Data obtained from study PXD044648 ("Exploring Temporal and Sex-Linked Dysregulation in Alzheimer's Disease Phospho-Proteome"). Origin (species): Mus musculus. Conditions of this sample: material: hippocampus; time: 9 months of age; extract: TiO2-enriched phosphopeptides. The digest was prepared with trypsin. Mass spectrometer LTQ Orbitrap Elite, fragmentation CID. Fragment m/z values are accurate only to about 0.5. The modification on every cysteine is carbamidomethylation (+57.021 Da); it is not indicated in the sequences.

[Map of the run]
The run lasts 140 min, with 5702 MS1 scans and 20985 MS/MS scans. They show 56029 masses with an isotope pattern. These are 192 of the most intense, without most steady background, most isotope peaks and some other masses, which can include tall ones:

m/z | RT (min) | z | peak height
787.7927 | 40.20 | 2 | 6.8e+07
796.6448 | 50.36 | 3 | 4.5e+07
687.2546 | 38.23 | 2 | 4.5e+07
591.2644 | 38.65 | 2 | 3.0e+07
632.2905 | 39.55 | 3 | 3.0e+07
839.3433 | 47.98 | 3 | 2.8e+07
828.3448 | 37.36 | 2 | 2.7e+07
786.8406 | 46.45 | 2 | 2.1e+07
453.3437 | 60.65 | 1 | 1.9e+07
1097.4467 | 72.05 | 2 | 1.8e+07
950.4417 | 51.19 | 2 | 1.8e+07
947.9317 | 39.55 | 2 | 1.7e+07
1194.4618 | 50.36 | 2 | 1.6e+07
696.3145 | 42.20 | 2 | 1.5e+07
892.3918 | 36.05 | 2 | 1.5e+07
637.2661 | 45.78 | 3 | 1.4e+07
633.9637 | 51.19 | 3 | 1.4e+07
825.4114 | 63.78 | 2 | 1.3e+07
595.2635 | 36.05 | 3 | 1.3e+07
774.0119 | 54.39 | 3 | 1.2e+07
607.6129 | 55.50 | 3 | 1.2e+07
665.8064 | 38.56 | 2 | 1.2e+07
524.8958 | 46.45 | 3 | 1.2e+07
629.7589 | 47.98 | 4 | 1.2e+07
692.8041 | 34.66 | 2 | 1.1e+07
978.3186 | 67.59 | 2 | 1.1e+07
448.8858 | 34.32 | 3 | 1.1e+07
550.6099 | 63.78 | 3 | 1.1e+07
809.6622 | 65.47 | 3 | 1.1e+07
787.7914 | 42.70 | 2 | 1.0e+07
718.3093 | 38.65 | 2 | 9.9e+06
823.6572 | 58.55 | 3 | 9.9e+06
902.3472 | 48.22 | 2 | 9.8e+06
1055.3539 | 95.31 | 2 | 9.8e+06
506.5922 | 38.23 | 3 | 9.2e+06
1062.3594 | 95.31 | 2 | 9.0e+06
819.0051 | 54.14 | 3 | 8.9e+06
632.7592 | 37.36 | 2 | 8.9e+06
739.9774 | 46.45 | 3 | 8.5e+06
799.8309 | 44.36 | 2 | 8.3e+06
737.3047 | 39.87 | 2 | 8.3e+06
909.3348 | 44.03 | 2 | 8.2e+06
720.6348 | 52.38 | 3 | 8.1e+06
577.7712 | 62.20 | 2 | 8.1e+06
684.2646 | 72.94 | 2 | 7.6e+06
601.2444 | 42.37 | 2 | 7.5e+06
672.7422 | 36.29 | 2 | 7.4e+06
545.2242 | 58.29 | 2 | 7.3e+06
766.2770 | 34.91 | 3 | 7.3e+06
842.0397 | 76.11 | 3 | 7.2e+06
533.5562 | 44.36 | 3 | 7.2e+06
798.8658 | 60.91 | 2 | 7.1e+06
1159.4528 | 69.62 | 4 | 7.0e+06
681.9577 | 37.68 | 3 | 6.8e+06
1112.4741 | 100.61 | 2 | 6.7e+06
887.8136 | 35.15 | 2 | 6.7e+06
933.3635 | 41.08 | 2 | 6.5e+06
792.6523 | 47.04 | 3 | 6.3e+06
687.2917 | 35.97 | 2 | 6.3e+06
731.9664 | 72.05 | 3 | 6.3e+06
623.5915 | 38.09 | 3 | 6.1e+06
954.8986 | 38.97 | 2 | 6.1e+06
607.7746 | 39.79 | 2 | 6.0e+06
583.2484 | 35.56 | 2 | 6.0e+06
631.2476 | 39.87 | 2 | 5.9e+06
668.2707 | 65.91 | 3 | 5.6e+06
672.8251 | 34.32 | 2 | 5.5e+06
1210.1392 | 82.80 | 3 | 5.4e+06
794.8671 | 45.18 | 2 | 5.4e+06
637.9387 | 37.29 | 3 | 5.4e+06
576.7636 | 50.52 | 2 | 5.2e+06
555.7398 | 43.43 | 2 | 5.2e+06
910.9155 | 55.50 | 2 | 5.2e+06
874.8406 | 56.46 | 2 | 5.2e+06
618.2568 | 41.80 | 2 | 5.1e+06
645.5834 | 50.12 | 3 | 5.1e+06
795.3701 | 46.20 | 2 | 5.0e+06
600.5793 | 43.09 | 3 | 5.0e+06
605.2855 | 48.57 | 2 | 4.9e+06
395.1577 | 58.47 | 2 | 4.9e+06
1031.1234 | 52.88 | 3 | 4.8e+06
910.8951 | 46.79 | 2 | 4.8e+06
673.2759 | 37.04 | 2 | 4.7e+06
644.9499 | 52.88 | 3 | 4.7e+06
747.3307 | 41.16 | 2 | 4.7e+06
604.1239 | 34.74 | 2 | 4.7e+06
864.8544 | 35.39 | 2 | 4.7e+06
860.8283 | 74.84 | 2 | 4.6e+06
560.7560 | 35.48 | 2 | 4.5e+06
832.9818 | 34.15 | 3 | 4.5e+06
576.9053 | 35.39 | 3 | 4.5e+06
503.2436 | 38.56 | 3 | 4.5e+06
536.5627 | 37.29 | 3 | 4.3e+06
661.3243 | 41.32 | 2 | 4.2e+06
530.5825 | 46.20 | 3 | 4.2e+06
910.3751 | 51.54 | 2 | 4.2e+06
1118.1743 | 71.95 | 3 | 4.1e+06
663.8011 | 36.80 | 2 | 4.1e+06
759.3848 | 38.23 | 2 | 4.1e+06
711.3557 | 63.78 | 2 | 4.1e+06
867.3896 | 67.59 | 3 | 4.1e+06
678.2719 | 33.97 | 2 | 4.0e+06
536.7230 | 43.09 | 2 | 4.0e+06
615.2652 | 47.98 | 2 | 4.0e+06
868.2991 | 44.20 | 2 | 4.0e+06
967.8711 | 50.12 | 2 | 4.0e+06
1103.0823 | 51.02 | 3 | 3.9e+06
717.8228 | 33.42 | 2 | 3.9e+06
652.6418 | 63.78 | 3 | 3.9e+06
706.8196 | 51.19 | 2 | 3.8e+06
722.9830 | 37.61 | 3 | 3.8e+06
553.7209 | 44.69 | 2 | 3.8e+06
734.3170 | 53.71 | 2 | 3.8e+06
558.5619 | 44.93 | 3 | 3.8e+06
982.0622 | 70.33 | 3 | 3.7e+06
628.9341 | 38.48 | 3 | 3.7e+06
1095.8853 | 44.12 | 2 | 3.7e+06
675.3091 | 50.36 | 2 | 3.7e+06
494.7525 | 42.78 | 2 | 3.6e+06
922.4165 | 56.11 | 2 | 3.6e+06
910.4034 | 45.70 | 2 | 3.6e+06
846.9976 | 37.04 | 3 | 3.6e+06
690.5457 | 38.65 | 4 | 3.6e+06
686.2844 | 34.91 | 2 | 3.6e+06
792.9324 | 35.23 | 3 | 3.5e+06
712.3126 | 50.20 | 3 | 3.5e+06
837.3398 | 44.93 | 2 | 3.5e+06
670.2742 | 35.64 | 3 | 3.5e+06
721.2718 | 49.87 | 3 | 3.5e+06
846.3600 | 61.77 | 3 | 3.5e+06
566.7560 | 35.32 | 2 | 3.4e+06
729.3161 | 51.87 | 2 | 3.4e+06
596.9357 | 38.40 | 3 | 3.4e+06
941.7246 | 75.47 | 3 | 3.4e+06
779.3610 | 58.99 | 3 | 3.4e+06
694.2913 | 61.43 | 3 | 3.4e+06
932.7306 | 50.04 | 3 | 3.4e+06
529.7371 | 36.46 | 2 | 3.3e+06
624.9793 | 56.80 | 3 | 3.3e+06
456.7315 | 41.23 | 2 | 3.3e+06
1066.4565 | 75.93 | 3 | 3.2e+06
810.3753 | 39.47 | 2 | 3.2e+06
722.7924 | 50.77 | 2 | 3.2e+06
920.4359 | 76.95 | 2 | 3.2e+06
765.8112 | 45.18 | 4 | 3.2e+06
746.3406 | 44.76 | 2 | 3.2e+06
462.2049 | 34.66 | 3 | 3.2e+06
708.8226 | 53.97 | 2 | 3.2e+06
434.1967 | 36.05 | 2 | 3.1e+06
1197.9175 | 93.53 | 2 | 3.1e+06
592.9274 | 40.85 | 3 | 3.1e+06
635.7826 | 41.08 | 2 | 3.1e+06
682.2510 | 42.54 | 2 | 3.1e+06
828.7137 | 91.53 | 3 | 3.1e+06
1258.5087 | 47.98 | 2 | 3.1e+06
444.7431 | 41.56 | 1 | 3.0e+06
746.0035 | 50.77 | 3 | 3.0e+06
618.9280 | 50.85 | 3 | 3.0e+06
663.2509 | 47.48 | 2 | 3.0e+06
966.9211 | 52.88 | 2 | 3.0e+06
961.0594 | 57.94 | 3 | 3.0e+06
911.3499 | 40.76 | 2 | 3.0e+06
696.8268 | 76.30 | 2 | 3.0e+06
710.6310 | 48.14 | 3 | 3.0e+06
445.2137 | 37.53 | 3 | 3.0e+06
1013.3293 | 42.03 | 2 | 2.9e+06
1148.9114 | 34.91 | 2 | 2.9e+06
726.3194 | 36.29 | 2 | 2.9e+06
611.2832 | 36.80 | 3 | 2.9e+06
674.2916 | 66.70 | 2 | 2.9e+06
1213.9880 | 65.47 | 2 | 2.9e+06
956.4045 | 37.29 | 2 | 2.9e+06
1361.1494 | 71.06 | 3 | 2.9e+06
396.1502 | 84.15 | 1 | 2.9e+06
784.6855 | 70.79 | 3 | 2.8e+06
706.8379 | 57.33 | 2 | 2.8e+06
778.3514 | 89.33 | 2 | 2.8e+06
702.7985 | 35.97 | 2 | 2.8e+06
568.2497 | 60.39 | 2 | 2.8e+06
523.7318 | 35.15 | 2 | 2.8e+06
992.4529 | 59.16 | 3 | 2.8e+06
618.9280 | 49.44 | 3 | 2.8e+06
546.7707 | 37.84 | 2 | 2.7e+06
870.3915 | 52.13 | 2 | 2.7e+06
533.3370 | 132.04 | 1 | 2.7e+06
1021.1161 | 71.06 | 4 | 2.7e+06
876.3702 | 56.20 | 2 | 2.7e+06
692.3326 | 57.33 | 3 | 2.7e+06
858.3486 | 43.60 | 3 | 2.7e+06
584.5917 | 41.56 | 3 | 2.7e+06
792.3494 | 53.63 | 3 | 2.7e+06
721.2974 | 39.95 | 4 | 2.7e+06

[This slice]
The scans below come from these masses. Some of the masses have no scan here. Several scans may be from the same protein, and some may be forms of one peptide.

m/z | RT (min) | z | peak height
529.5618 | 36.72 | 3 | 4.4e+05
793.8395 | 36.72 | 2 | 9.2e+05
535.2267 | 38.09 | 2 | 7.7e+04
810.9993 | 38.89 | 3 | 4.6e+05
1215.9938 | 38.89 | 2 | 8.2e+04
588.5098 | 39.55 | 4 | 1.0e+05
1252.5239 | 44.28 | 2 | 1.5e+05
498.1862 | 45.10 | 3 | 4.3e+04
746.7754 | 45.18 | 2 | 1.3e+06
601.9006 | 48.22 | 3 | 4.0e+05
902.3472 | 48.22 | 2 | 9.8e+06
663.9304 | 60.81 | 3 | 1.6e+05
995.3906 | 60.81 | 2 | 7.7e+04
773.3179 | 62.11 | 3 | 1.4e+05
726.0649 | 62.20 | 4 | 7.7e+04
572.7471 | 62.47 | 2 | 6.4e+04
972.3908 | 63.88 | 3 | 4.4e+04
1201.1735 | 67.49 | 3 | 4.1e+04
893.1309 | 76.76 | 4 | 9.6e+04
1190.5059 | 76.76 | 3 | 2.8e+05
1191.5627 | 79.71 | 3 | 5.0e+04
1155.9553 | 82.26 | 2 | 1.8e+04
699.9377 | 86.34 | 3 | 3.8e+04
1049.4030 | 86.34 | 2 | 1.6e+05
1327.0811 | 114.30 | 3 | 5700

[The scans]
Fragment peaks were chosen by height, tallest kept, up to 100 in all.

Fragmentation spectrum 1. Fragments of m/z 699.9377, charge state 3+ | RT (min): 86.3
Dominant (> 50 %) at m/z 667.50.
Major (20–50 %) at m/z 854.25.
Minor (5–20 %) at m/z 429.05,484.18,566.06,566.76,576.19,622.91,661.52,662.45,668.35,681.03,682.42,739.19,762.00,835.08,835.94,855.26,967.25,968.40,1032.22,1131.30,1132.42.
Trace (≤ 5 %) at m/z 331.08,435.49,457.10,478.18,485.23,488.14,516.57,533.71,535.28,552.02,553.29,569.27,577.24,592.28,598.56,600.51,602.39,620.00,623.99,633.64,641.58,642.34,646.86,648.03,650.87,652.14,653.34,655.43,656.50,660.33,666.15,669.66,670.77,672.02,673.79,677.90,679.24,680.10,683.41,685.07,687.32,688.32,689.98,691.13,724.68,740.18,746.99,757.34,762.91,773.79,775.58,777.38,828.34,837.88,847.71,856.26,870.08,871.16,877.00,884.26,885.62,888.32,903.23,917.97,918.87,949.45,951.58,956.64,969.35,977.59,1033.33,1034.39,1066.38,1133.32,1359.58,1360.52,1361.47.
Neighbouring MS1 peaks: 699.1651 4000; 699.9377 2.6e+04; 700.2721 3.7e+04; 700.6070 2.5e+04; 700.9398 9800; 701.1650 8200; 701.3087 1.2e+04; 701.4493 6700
Peak labels: 429.05 -> y3 +S[Phospho]DK; 576.19 -> y4 +F; 739.19 -> y5 +Y; 854.25 -> y6 +D; 967.25 -> y7 +L; 484.18 -> y7++; 533.71 -> y8++ +V; 1032.22 -> b9; 516.57 -> b9++; 1131.30 -> b10 +V; 566.06 -> b10++; 622.91 -> b11++ +L; 1359.58 -> b12 +D; 680.10 -> b12++; 762.00 -> b13++ +Y; 478.18 -> y4-H3PO4; 670.77 -> y11-H3PO4++; 667.50 -> precursor-H3PO4+++; 577.24 -> y4 13C; 740.18 -> y5 13C; 855.26 -> y6 13C; 1033.33 -> b9 13C
Call: ADGDWDDQEVLDYFS[Phospho]DK
Est. probability: 99%
Could also be: none found

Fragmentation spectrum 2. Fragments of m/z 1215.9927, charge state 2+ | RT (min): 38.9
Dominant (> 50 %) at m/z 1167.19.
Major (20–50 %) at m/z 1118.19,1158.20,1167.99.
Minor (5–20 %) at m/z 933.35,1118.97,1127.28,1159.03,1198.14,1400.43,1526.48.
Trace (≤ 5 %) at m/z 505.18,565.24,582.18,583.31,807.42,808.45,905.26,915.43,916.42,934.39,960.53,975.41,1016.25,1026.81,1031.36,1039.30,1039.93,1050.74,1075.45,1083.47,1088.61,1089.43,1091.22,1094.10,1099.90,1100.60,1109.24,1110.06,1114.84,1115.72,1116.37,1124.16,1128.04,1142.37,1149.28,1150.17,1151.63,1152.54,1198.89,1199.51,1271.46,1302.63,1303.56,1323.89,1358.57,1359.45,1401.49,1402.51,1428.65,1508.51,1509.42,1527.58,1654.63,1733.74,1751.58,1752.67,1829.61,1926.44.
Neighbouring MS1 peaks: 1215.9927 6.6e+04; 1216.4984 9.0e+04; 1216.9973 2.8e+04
Peak labels: 505.18 -> y4; 933.35 -> y8; 1526.48 -> y14; 1751.58 -> y16 +PQ; 1088.61 -> y20++; 1124.16 -> y21++ +A; 905.26 -> b9; 915.43 -> y8-H2O; 1116.37 -> y10-H3PO4; 1428.65 -> y14-H3PO4; 1508.51 -> y14-H2O; 1039.30 -> y20-H3PO4++; 582.18 -> b7-H3PO4; 807.42 -> b9-H3PO4; 975.41 -> b11-H3PO4; 1400.43 -> b15-H3PO4; 1167.19 -> precursor-H3PO4++; 808.45 -> b9-H3PO4 13C; 916.42 -> y8-H2O 13C; 934.39 -> y8 13C; 1401.49 -> b15-H3PO4 13C; 1527.58 -> y14 13C; 1752.67 -> y16 13C
Call: LAAGAES[Phospho]PQPASGNS[Phospho]PSEDDRSK
Est. probability: 85%
Could also be: LAAGAES[Phospho]PQPASGNSPS[Phospho]EDDRSK 5%
The site of the modification is ambiguous.

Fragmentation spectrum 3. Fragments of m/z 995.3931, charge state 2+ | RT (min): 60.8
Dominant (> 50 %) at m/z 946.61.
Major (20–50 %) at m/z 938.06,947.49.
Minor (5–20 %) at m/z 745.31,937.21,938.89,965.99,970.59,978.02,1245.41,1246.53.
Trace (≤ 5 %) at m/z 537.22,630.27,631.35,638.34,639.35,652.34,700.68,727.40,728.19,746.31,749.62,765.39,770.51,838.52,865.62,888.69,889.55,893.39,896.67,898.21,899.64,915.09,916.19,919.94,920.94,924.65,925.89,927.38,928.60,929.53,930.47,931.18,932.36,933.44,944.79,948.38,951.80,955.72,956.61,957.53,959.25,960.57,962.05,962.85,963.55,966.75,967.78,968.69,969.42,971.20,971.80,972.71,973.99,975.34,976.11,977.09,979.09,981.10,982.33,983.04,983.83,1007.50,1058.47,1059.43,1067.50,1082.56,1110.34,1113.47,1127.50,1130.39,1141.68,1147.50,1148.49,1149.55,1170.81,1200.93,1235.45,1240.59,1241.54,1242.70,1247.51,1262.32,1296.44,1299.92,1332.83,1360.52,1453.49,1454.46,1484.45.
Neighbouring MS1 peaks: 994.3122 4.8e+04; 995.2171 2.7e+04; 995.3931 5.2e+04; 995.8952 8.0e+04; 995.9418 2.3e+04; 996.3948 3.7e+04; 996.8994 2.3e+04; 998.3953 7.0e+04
Peak labels: 537.22 -> y4; 652.34 -> y5 +D; 932.36 -> y7 +S[Phospho]I; 1245.41 -> y10 +PSE; 938.06 -> y15++; 745.31 -> b6; 1453.49 -> b12; 963.55 -> y8-H3PO4; 1147.50 -> y10-H3PO4; 1127.50 -> b10-H3PO4; 1240.59 -> b11-H3PO4; 946.61 -> precursor-H3PO4++; 746.31 -> b6 13C; 933.44 -> y7 13C; 1241.54 -> b11-H3PO4 13C; 1246.53 -> y10 13C; 1454.46 -> b12 13C
Call: DTFEHDPSES[Phospho]IDEFNK
Est. probability: 98%
Could also be: none found

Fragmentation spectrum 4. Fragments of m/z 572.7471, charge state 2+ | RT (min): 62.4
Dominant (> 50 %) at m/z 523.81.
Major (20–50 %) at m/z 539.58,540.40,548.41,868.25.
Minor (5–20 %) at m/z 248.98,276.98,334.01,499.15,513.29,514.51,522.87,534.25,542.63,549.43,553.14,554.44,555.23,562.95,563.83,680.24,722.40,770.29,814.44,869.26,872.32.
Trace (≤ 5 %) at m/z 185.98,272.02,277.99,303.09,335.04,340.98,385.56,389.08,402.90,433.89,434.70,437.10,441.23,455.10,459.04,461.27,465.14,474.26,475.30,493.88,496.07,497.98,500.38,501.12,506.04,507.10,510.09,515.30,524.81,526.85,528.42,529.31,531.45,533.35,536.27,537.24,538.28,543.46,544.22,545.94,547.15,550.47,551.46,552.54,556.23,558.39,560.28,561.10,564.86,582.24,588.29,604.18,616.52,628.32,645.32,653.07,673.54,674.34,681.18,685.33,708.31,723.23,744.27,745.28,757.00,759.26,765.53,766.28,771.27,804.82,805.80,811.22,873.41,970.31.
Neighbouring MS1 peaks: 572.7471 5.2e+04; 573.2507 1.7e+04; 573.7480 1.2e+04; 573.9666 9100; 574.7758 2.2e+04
Peak labels: 303.09 -> y2 +QR; 513.29 -> y4 +PL; 680.24 -> y5 +S[Phospho]; 811.22 -> y6 +M; 868.25 -> y7 +G; 499.15 -> y8++ +E; 276.98 -> b2 +FE; 334.01 -> b3 +G; 465.14 -> b4 +M; 582.24 -> y5-H3PO4; 770.29 -> y7-H3PO4; 534.25 -> b5-H3PO4; 744.27 -> b7-H3PO4; 872.32 -> b8-H3PO4; 248.98 -> a2; 437.10 -> a4; 523.81 -> precursor-H3PO4++; 563.83 -> precursor-H2O++; 681.18 -> y5 13C; 745.28 -> b7-H3PO4 13C; 869.26 -> y7 13C; 873.41 -> b8-H3PO4 13C
Call: FEGMS[Phospho]PLQR
Est. probability: 99%
Could also be: none found

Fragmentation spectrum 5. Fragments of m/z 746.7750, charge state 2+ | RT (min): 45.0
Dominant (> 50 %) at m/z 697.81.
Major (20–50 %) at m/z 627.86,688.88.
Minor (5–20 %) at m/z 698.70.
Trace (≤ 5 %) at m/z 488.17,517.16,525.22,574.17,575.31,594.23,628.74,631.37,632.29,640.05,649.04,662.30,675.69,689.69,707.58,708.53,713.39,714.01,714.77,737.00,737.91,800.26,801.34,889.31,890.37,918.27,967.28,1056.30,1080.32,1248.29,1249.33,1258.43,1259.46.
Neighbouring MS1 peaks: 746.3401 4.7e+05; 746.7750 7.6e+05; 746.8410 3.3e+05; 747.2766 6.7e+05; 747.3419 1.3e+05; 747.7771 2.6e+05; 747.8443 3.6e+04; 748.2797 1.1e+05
Peak labels: 889.31 -> y7; 627.86 -> y10++ +PTS[Phospho]; 697.81 -> precursor-H3PO4++; 890.37 -> y7 13C
Call: S[Phospho]APTS[Phospho]PCDQELK
Est. probability: 95%
Could also be: none found

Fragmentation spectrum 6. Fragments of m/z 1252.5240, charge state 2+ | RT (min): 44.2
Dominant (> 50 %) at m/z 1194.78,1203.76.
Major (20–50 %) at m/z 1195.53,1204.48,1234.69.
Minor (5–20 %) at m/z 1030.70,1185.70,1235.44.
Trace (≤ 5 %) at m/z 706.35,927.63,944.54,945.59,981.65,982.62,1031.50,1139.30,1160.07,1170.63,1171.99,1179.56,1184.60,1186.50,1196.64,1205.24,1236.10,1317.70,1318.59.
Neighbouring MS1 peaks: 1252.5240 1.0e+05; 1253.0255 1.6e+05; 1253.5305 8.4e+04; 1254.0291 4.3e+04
Peak labels: 944.54 -> y8; 1030.70 -> y17++; 1185.70 -> y10-NH3; 981.65 -> y17-H3PO4++; 1204.48 -> b11-H3PO4; 1203.76 -> precursor-H3PO4++; 945.59 -> y8 13C
Call: EGEEPTVYS[Phospho]DDEEPKDETARK
Est. probability: 50%
Could also be: EGEEPT[Phospho]VYSDDEEPKDETARK 25%; EGEEPTVY[Phospho]SDDEEPKDETARK 10%
The site of the modification is ambiguous.

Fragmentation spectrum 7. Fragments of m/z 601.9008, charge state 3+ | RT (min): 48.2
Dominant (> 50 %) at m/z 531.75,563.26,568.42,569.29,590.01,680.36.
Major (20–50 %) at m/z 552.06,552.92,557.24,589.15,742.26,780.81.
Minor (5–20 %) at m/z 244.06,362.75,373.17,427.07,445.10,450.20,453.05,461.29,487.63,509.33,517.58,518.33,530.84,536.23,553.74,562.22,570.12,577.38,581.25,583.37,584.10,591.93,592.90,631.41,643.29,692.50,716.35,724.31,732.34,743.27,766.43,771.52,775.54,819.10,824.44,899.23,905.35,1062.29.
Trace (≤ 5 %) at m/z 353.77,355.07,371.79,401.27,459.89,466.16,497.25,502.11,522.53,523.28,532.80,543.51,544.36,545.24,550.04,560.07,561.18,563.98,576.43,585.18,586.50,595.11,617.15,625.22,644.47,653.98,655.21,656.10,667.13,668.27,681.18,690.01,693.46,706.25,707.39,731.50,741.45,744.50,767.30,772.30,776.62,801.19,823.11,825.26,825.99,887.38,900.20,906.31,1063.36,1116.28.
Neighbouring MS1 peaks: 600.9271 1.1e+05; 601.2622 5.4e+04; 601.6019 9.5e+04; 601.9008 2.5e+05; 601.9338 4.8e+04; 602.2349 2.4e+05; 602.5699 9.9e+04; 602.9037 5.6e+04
Peak labels: 244.06 -> y2 +PK; 373.17 -> y3 +E; 502.11 -> y4 +E; 617.15 -> y5 +D; 732.34 -> y6 +D; 899.23 -> y7 +S[Phospho]; 450.20 -> y7++; 1062.29 -> y8 +Y; 531.75 -> y8++; 581.25 -> y9++ +V; 680.36 -> y11++ +PT; 445.10 -> b4; 643.29 -> b6 +PT; 742.26 -> b7 +V; 905.35 -> b8 +Y; 631.41 -> y11-H3PO4++ or y10++; 644.47 -> b6 13C; 743.27 -> b7 13C; 900.20 -> y7 13C; 906.31 -> b8 13C
Call: EGEEPTVYS[Phospho]DDEEPK
Est. probability: 99%
Could also be: none found

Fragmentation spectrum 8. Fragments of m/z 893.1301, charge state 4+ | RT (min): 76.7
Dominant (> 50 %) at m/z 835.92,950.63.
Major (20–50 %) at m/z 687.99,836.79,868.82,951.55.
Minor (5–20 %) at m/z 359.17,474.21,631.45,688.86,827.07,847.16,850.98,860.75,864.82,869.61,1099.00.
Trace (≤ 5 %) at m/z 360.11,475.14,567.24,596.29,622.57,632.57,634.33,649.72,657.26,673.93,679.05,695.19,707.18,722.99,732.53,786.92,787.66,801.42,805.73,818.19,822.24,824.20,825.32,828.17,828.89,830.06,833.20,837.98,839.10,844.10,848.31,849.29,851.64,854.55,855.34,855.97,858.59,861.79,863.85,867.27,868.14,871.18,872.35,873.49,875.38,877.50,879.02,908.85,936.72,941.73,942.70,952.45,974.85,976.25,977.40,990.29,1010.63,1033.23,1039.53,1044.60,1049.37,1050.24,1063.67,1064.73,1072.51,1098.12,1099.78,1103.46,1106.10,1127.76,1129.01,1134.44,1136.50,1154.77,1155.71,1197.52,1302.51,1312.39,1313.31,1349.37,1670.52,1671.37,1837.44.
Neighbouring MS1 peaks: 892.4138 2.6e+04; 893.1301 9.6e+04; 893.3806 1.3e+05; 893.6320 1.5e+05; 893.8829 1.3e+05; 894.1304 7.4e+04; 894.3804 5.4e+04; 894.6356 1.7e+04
Peak labels: 359.17 -> y3 +PDK; 474.21 -> y4 +D; 847.16 -> y7 +DEE; 1670.52 -> y14; 835.92 -> y14++; 631.45 -> b12++; 687.99 -> b13++ +I; 858.59 -> b16++ +PED; 950.63 -> b18++ +AI; 1063.67 -> b20++ +PE; 673.93 -> y12-H3PO4++; 786.92 -> y14-H3PO4++; 1049.37 -> y19-H3PO4++; 1106.10 -> y20-H3PO4++; 1313.31 -> b25-H3PO4++; 868.82 -> precursor-H3PO4++++; 360.11 -> y3 13C; 475.14 -> y4 13C; 848.31 -> y7 13C; 1671.37 -> y14 13C
Call: MLPHAPGVQMQAIPEDAIPEES[Phospho]GDEDEEDPDK
Est. probability: 90%
Could also be: none found

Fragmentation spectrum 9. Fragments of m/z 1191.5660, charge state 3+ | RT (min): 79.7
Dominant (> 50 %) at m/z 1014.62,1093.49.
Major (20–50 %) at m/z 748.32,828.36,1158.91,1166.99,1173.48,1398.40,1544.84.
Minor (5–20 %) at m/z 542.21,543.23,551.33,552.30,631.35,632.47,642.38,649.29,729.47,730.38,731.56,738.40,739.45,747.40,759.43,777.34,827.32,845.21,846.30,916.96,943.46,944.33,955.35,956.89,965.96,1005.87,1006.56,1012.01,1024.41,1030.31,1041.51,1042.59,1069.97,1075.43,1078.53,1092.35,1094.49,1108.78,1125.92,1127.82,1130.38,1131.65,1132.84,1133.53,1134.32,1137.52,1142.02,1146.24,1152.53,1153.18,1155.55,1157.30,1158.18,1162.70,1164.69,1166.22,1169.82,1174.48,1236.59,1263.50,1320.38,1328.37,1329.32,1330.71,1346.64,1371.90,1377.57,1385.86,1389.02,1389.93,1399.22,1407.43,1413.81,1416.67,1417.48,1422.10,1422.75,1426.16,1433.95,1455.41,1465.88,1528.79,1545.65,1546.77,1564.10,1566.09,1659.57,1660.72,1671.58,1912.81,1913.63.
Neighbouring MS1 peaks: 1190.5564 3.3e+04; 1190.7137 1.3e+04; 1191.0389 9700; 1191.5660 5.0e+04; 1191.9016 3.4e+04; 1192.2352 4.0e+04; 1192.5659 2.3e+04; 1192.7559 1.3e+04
Peak labels: 642.38 -> y6; 729.47 -> y7 +S; 1131.65 -> y11; 1014.62 -> y19++; 1078.53 -> y20++ +Q; 1398.40 -> y26++; 1433.95 -> y27++ +A; 1566.09 -> y29++ +YT; 777.34 -> b8; 1416.67 -> b14; 1544.84 -> b15 +Q; 1422.10 -> b27++; 1564.10 -> b30++ +SPV; 916.96 -> y18-H3PO4++; 1169.82 -> y22-H2O++; 759.43 -> b8-H2O; 1158.91 -> precursor-H3PO4+++; 1132.84 -> y11 13C; 1417.48 -> b14 13C; 1545.65 -> b15 13C
Call: SSPGLYTAPVQDSLQPTAVS[Phospho]PTYSSDISPVSPSR picked at isotope +1
Est. probability: 50%
Could also be: SSPGLYTAPVQDSLQPTAVSPTY[Phospho]SSDISPVSPSR picked at isotope +1 30%
The site of the modification is ambiguous.

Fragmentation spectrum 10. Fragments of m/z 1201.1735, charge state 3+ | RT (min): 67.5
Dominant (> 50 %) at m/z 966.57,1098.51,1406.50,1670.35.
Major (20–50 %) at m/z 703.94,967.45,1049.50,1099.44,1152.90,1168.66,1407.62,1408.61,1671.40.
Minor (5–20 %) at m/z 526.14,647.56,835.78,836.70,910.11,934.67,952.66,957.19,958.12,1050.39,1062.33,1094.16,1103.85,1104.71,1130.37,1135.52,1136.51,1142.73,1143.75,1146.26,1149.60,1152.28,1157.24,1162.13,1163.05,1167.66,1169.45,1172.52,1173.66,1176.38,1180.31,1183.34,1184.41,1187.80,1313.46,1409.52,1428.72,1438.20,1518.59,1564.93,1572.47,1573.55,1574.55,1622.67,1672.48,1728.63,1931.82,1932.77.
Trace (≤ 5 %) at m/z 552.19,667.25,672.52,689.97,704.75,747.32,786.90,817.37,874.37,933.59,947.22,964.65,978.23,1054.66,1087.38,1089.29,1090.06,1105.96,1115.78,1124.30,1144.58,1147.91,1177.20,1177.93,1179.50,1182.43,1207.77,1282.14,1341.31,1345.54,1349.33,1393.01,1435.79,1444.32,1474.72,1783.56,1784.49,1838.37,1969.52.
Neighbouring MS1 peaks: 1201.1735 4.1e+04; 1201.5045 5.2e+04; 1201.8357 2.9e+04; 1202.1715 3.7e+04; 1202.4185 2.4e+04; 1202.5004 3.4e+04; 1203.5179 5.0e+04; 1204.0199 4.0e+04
Compared with scan 8, the neutral mass is about 32.01 Da heavier. Shared peaks include that scan's y14 and y14++. Moved by the same mass, divided by the ion's charge: that scan's b12++ to 647.56, b13++ to 703.94, b16++ to 874.37, b18++ to 966.57.
Peak labels: 1444.32 -> y12; 1670.35 -> y14 +PE; 835.78 -> y14++; 1783.56 -> y15 +I; 1098.51 -> y19++; 1518.59 -> y27++; 647.56 -> b12++; 1406.50 -> b13 +I; 703.94 -> b13++; 874.37 -> b16++ +PED; 910.11 -> b17++ +A; 1931.82 -> b18 +I; 966.57 -> b18++; 1435.79 -> b26++; 1130.37 -> y10-H2O; 1572.47 -> y14-H3PO4; 786.90 -> y14-H3PO4++; 1105.96 -> y20-H3PO4++; 1135.52 -> b21-NH3++ or b21-H2O++; 1168.66 -> precursor-H3PO4+++; 1407.62 -> b13 13C; 1784.49 -> y15 13C; 1932.77 -> b18 13C
Call: M[Oxidation]LPHAPGVQM[Oxidation]QAIPEDAIPEES[Phospho]GDEDEEDPDK
Est. probability: 99%
Could also be: none found

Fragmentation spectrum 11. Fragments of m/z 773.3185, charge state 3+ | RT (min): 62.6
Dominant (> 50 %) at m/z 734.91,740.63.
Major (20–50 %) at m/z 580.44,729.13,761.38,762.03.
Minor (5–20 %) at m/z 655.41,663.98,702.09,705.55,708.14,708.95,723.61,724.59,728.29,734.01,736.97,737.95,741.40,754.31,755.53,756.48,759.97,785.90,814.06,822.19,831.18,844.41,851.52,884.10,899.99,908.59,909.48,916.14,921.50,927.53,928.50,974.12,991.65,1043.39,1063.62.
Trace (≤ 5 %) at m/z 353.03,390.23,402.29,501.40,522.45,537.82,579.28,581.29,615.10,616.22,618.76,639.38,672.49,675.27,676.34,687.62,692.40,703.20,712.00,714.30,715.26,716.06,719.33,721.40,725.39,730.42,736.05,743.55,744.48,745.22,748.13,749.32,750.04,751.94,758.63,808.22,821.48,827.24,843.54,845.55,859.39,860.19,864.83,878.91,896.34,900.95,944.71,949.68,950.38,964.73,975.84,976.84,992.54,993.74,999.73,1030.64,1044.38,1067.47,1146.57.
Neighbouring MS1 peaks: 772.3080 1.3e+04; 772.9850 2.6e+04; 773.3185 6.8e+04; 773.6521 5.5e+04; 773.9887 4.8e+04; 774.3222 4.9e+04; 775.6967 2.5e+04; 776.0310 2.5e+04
Peak labels: 402.29 -> y3 +VQR; 501.40 -> y4 +V; 844.41 -> y7 +NND; 580.44 -> y10++ or b8++; 729.13 -> b11-H2O++ or b11-NH3++; 740.63 -> precursor-H3PO4+++; 845.55 -> y7 13C
Call: ETRHS[Phospho]WDS[Phospho]PAFNNDVVQR
Est. probability: 65%
Could also be: ET[Phospho]RHSWDS[Phospho]PAFNNDVVQR 30%
The site of the modification is ambiguous.

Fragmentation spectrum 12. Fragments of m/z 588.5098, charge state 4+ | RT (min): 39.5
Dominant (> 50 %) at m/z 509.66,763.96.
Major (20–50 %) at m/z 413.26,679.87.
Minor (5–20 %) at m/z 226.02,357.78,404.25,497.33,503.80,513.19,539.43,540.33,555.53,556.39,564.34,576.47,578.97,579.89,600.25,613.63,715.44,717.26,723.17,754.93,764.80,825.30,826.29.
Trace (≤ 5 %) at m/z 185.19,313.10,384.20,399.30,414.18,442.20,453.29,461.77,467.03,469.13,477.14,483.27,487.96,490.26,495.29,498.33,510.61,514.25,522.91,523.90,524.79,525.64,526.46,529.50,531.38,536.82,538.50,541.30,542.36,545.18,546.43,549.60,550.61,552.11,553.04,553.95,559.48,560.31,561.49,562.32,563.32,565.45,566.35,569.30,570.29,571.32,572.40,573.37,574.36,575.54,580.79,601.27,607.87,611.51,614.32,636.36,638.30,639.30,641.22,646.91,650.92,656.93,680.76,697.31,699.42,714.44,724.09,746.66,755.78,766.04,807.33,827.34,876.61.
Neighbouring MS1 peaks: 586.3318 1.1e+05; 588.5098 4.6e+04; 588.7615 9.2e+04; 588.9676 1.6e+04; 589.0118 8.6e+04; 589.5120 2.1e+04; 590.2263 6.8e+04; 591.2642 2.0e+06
Peak labels: 636.36 -> y11++; 679.87 -> y12++ +S; 763.96 -> y14++ +PA; 509.66 -> y14+++; 723.17 -> y21+++; 313.10 -> b4; 384.20 -> b5 +A; 513.19 -> b6 +E; 600.25 -> b7 +S; 825.30 -> b9 +PQ; 413.26 -> b9++; 754.93 -> y14-H2O++; 807.33 -> b9-H2O; 514.25 -> b6 13C; 601.27 -> b7 13C; 826.29 -> b9 13C
Call: LAAGAESPQPASGNS[Phospho]PSEDDRSK
Est. probability: 80%
Could also be: LAAGAESPQPASGNSPSEDDRS[Phospho]K 15%
The site of the modification is ambiguous.

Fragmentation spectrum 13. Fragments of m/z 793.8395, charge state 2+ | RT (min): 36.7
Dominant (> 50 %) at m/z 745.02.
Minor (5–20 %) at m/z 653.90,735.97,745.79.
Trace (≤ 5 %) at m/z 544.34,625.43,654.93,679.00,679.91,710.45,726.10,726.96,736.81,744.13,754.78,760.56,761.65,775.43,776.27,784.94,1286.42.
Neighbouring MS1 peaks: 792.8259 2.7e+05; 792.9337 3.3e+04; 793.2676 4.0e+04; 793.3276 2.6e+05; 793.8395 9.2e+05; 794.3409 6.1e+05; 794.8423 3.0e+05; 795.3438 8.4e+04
Peak labels: 544.34 -> y5; 760.56 -> y7 +SE; 653.90 -> y13++; 710.45 -> y14++ +L; 745.02 -> precursor-H3PO4++; 761.65 -> y7 13C
Call: S[Phospho]LGSGESESESRPGK
Est. probability: 90%
Could also be: none found

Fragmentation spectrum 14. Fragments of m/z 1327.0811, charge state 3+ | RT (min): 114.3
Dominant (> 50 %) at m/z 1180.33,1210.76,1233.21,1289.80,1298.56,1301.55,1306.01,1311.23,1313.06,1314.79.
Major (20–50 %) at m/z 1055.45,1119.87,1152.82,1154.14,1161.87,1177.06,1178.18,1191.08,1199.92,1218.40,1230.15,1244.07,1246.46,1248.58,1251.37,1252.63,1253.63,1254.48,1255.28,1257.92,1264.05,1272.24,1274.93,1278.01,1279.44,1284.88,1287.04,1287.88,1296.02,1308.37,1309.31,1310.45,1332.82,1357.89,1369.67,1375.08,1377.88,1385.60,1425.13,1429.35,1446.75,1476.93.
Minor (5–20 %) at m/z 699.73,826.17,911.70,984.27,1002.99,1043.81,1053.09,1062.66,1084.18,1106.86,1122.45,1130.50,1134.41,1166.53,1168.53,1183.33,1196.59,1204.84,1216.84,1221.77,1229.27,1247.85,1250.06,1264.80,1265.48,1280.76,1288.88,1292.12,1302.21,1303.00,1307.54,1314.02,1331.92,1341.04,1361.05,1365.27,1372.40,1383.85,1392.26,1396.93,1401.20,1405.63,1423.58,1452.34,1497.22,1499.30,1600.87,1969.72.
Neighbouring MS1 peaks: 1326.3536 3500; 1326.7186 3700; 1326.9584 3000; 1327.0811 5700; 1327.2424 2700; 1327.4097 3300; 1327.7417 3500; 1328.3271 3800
Peak labels: no ion series assigned
Call: unknown

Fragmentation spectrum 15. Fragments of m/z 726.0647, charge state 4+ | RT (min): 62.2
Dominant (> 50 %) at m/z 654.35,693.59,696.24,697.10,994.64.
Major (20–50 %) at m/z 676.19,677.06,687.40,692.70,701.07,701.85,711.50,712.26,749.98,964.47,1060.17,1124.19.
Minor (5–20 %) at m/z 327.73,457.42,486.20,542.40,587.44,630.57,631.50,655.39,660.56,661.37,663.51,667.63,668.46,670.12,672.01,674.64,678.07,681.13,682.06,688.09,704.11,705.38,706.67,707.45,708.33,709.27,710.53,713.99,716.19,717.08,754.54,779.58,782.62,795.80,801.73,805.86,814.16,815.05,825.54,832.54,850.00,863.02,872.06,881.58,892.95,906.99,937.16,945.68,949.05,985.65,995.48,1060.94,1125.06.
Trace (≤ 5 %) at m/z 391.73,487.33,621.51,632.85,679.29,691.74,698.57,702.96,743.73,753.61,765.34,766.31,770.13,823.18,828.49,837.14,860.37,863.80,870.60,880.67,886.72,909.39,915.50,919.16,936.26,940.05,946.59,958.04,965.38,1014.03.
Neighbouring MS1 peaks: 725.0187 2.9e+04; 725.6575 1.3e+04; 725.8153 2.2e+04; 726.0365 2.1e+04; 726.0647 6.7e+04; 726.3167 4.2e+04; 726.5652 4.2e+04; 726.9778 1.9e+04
Peak labels: no ion series assigned
Call: not identified

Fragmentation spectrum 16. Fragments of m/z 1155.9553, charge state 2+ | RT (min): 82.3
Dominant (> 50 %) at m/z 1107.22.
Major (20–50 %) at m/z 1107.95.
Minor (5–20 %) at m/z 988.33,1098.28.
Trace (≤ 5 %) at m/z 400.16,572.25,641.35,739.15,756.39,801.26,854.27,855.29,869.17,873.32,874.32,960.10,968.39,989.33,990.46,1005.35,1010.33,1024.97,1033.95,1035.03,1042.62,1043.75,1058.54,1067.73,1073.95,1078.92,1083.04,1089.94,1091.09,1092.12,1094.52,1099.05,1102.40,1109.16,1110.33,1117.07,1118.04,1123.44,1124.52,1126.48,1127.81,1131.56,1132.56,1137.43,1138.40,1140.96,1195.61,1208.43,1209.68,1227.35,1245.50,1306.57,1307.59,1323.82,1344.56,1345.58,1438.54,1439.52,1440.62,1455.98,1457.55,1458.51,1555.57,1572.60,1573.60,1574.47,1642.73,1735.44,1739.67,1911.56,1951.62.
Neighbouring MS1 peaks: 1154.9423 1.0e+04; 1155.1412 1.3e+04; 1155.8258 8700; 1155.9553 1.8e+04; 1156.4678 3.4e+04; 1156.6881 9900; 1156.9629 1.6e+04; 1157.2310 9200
Against scan 1, the neutral mass is about 213.10 Da heavier. The peaks in common include that scan's y6. Moved by the same mass: that scan's b10 to 1344.56 (b12 here), b12 to 1572.60 (b14 here).
Peak labels: 854.27 -> y6; 572.25 -> b6; 873.32 -> b8 +WD; 988.33 -> b9 +D; 1344.56 -> b12 +QEV; 1457.55 -> b13 +L; 1572.60 -> b14 +D; 1083.04 -> b18++; 641.35 -> y5-H3PO4; 968.39 -> y8-H3PO4; 1098.28 -> b10-H2O; 1033.95 -> b18-H3PO4++; 1107.22 -> precursor-H3PO4++; 874.32 -> b8 13C; 989.33 -> b9 13C; 1458.51 -> b13 13C; 1573.60 -> b14 13C
Call: GRADGDWDDQEVLDYFS[Phospho]DK
Est. probability: 90%
Could also be: none found

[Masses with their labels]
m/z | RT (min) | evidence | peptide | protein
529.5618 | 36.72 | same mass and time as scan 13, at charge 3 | S[Phospho]LGSGESESESRPGK | Rgs14
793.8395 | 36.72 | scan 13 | S[Phospho]LGSGESESESRPGK | Rgs14
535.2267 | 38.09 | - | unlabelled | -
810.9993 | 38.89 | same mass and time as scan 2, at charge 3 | LAAGAES[Phospho]PQPASGNS[Phospho]PSEDDRSK (site uncertain) | Prkce
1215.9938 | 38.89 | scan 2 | LAAGAES[Phospho]PQPASGNS[Phospho]PSEDDRSK (site uncertain) | Prkce
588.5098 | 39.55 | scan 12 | LAAGAESPQPASGNS[Phospho]PSEDDRSK (site uncertain) | Prkce
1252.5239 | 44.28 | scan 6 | EGEEPTVYS[Phospho]DDEEPKDETARK (site uncertain) | Pgrmc1
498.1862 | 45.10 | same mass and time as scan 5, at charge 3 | S[Phospho]APTS[Phospho]PCDQELK | Prkce
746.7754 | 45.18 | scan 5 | S[Phospho]APTS[Phospho]PCDQELK | Prkce
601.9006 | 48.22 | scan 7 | EGEEPTVYS[Phospho]DDEEPK | Pgrmc1
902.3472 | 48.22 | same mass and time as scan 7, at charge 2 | EGEEPTVYS[Phospho]DDEEPK | Pgrmc1
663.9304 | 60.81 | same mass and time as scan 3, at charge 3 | DTFEHDPSES[Phospho]IDEFNK | Bclaf1
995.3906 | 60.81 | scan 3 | DTFEHDPSES[Phospho]IDEFNK | Bclaf1
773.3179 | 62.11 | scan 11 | ETRHS[Phospho]WDS[Phospho]PAFNNDVVQR (site uncertain) | Iqsec2
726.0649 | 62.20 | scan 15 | unlabelled | -
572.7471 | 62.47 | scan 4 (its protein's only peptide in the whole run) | FEGMS[Phospho]PLQR | Bola1 (rests on one peptide)
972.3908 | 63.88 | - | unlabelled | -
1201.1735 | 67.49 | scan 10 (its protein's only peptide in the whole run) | M[Oxidation]LPHAPGVQM[Oxidation]QAIPEDAIPEES[Phospho]GDEDEEDPDK | Hdac1 (rests on one peptide)
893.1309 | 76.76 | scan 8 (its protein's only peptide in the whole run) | MLPHAPGVQMQAIPEDAIPEES[Phospho]GDEDEEDPDK | Hdac1 (rests on one peptide)
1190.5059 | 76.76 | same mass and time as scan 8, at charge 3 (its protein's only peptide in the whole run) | MLPHAPGVQMQAIPEDAIPEES[Phospho]GDEDEEDPDK | Hdac1 (rests on one peptide)
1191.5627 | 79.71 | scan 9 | SSPGLYTAPVQDSLQPTAVS[Phospho]PTYSSDISPVSPSR picked at isotope +1 (only a guess) | Synpo, if the peptide is right
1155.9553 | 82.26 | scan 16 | GRADGDWDDQEVLDYFS[Phospho]DK | Bclaf1
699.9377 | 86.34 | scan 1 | ADGDWDDQEVLDYFS[Phospho]DK | Bclaf1
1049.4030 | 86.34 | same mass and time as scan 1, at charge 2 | ADGDWDDQEVLDYFS[Phospho]DK | Bclaf1
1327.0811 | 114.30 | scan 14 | unlabelled | -

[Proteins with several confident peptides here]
- Scans 1, 3 and 16: 3 peptides of Bcl-2-associated transcription factor 1 (Bclaf1, Q8K019). These scans cover residues 189-204 and 367-385 of its 919 residues.
- Scans 2, 5 and 12: 2 peptides of Protein kinase C epsilon type (Prkce, P16054). These scans cover residues 323-357 of its 737 residues.
- Scans 6 and 7: 2 peptides of Membrane-associated progesterone receptor component 1 (Pgrmc1, O55022). These scans cover residues 173-193 of its 195 residues.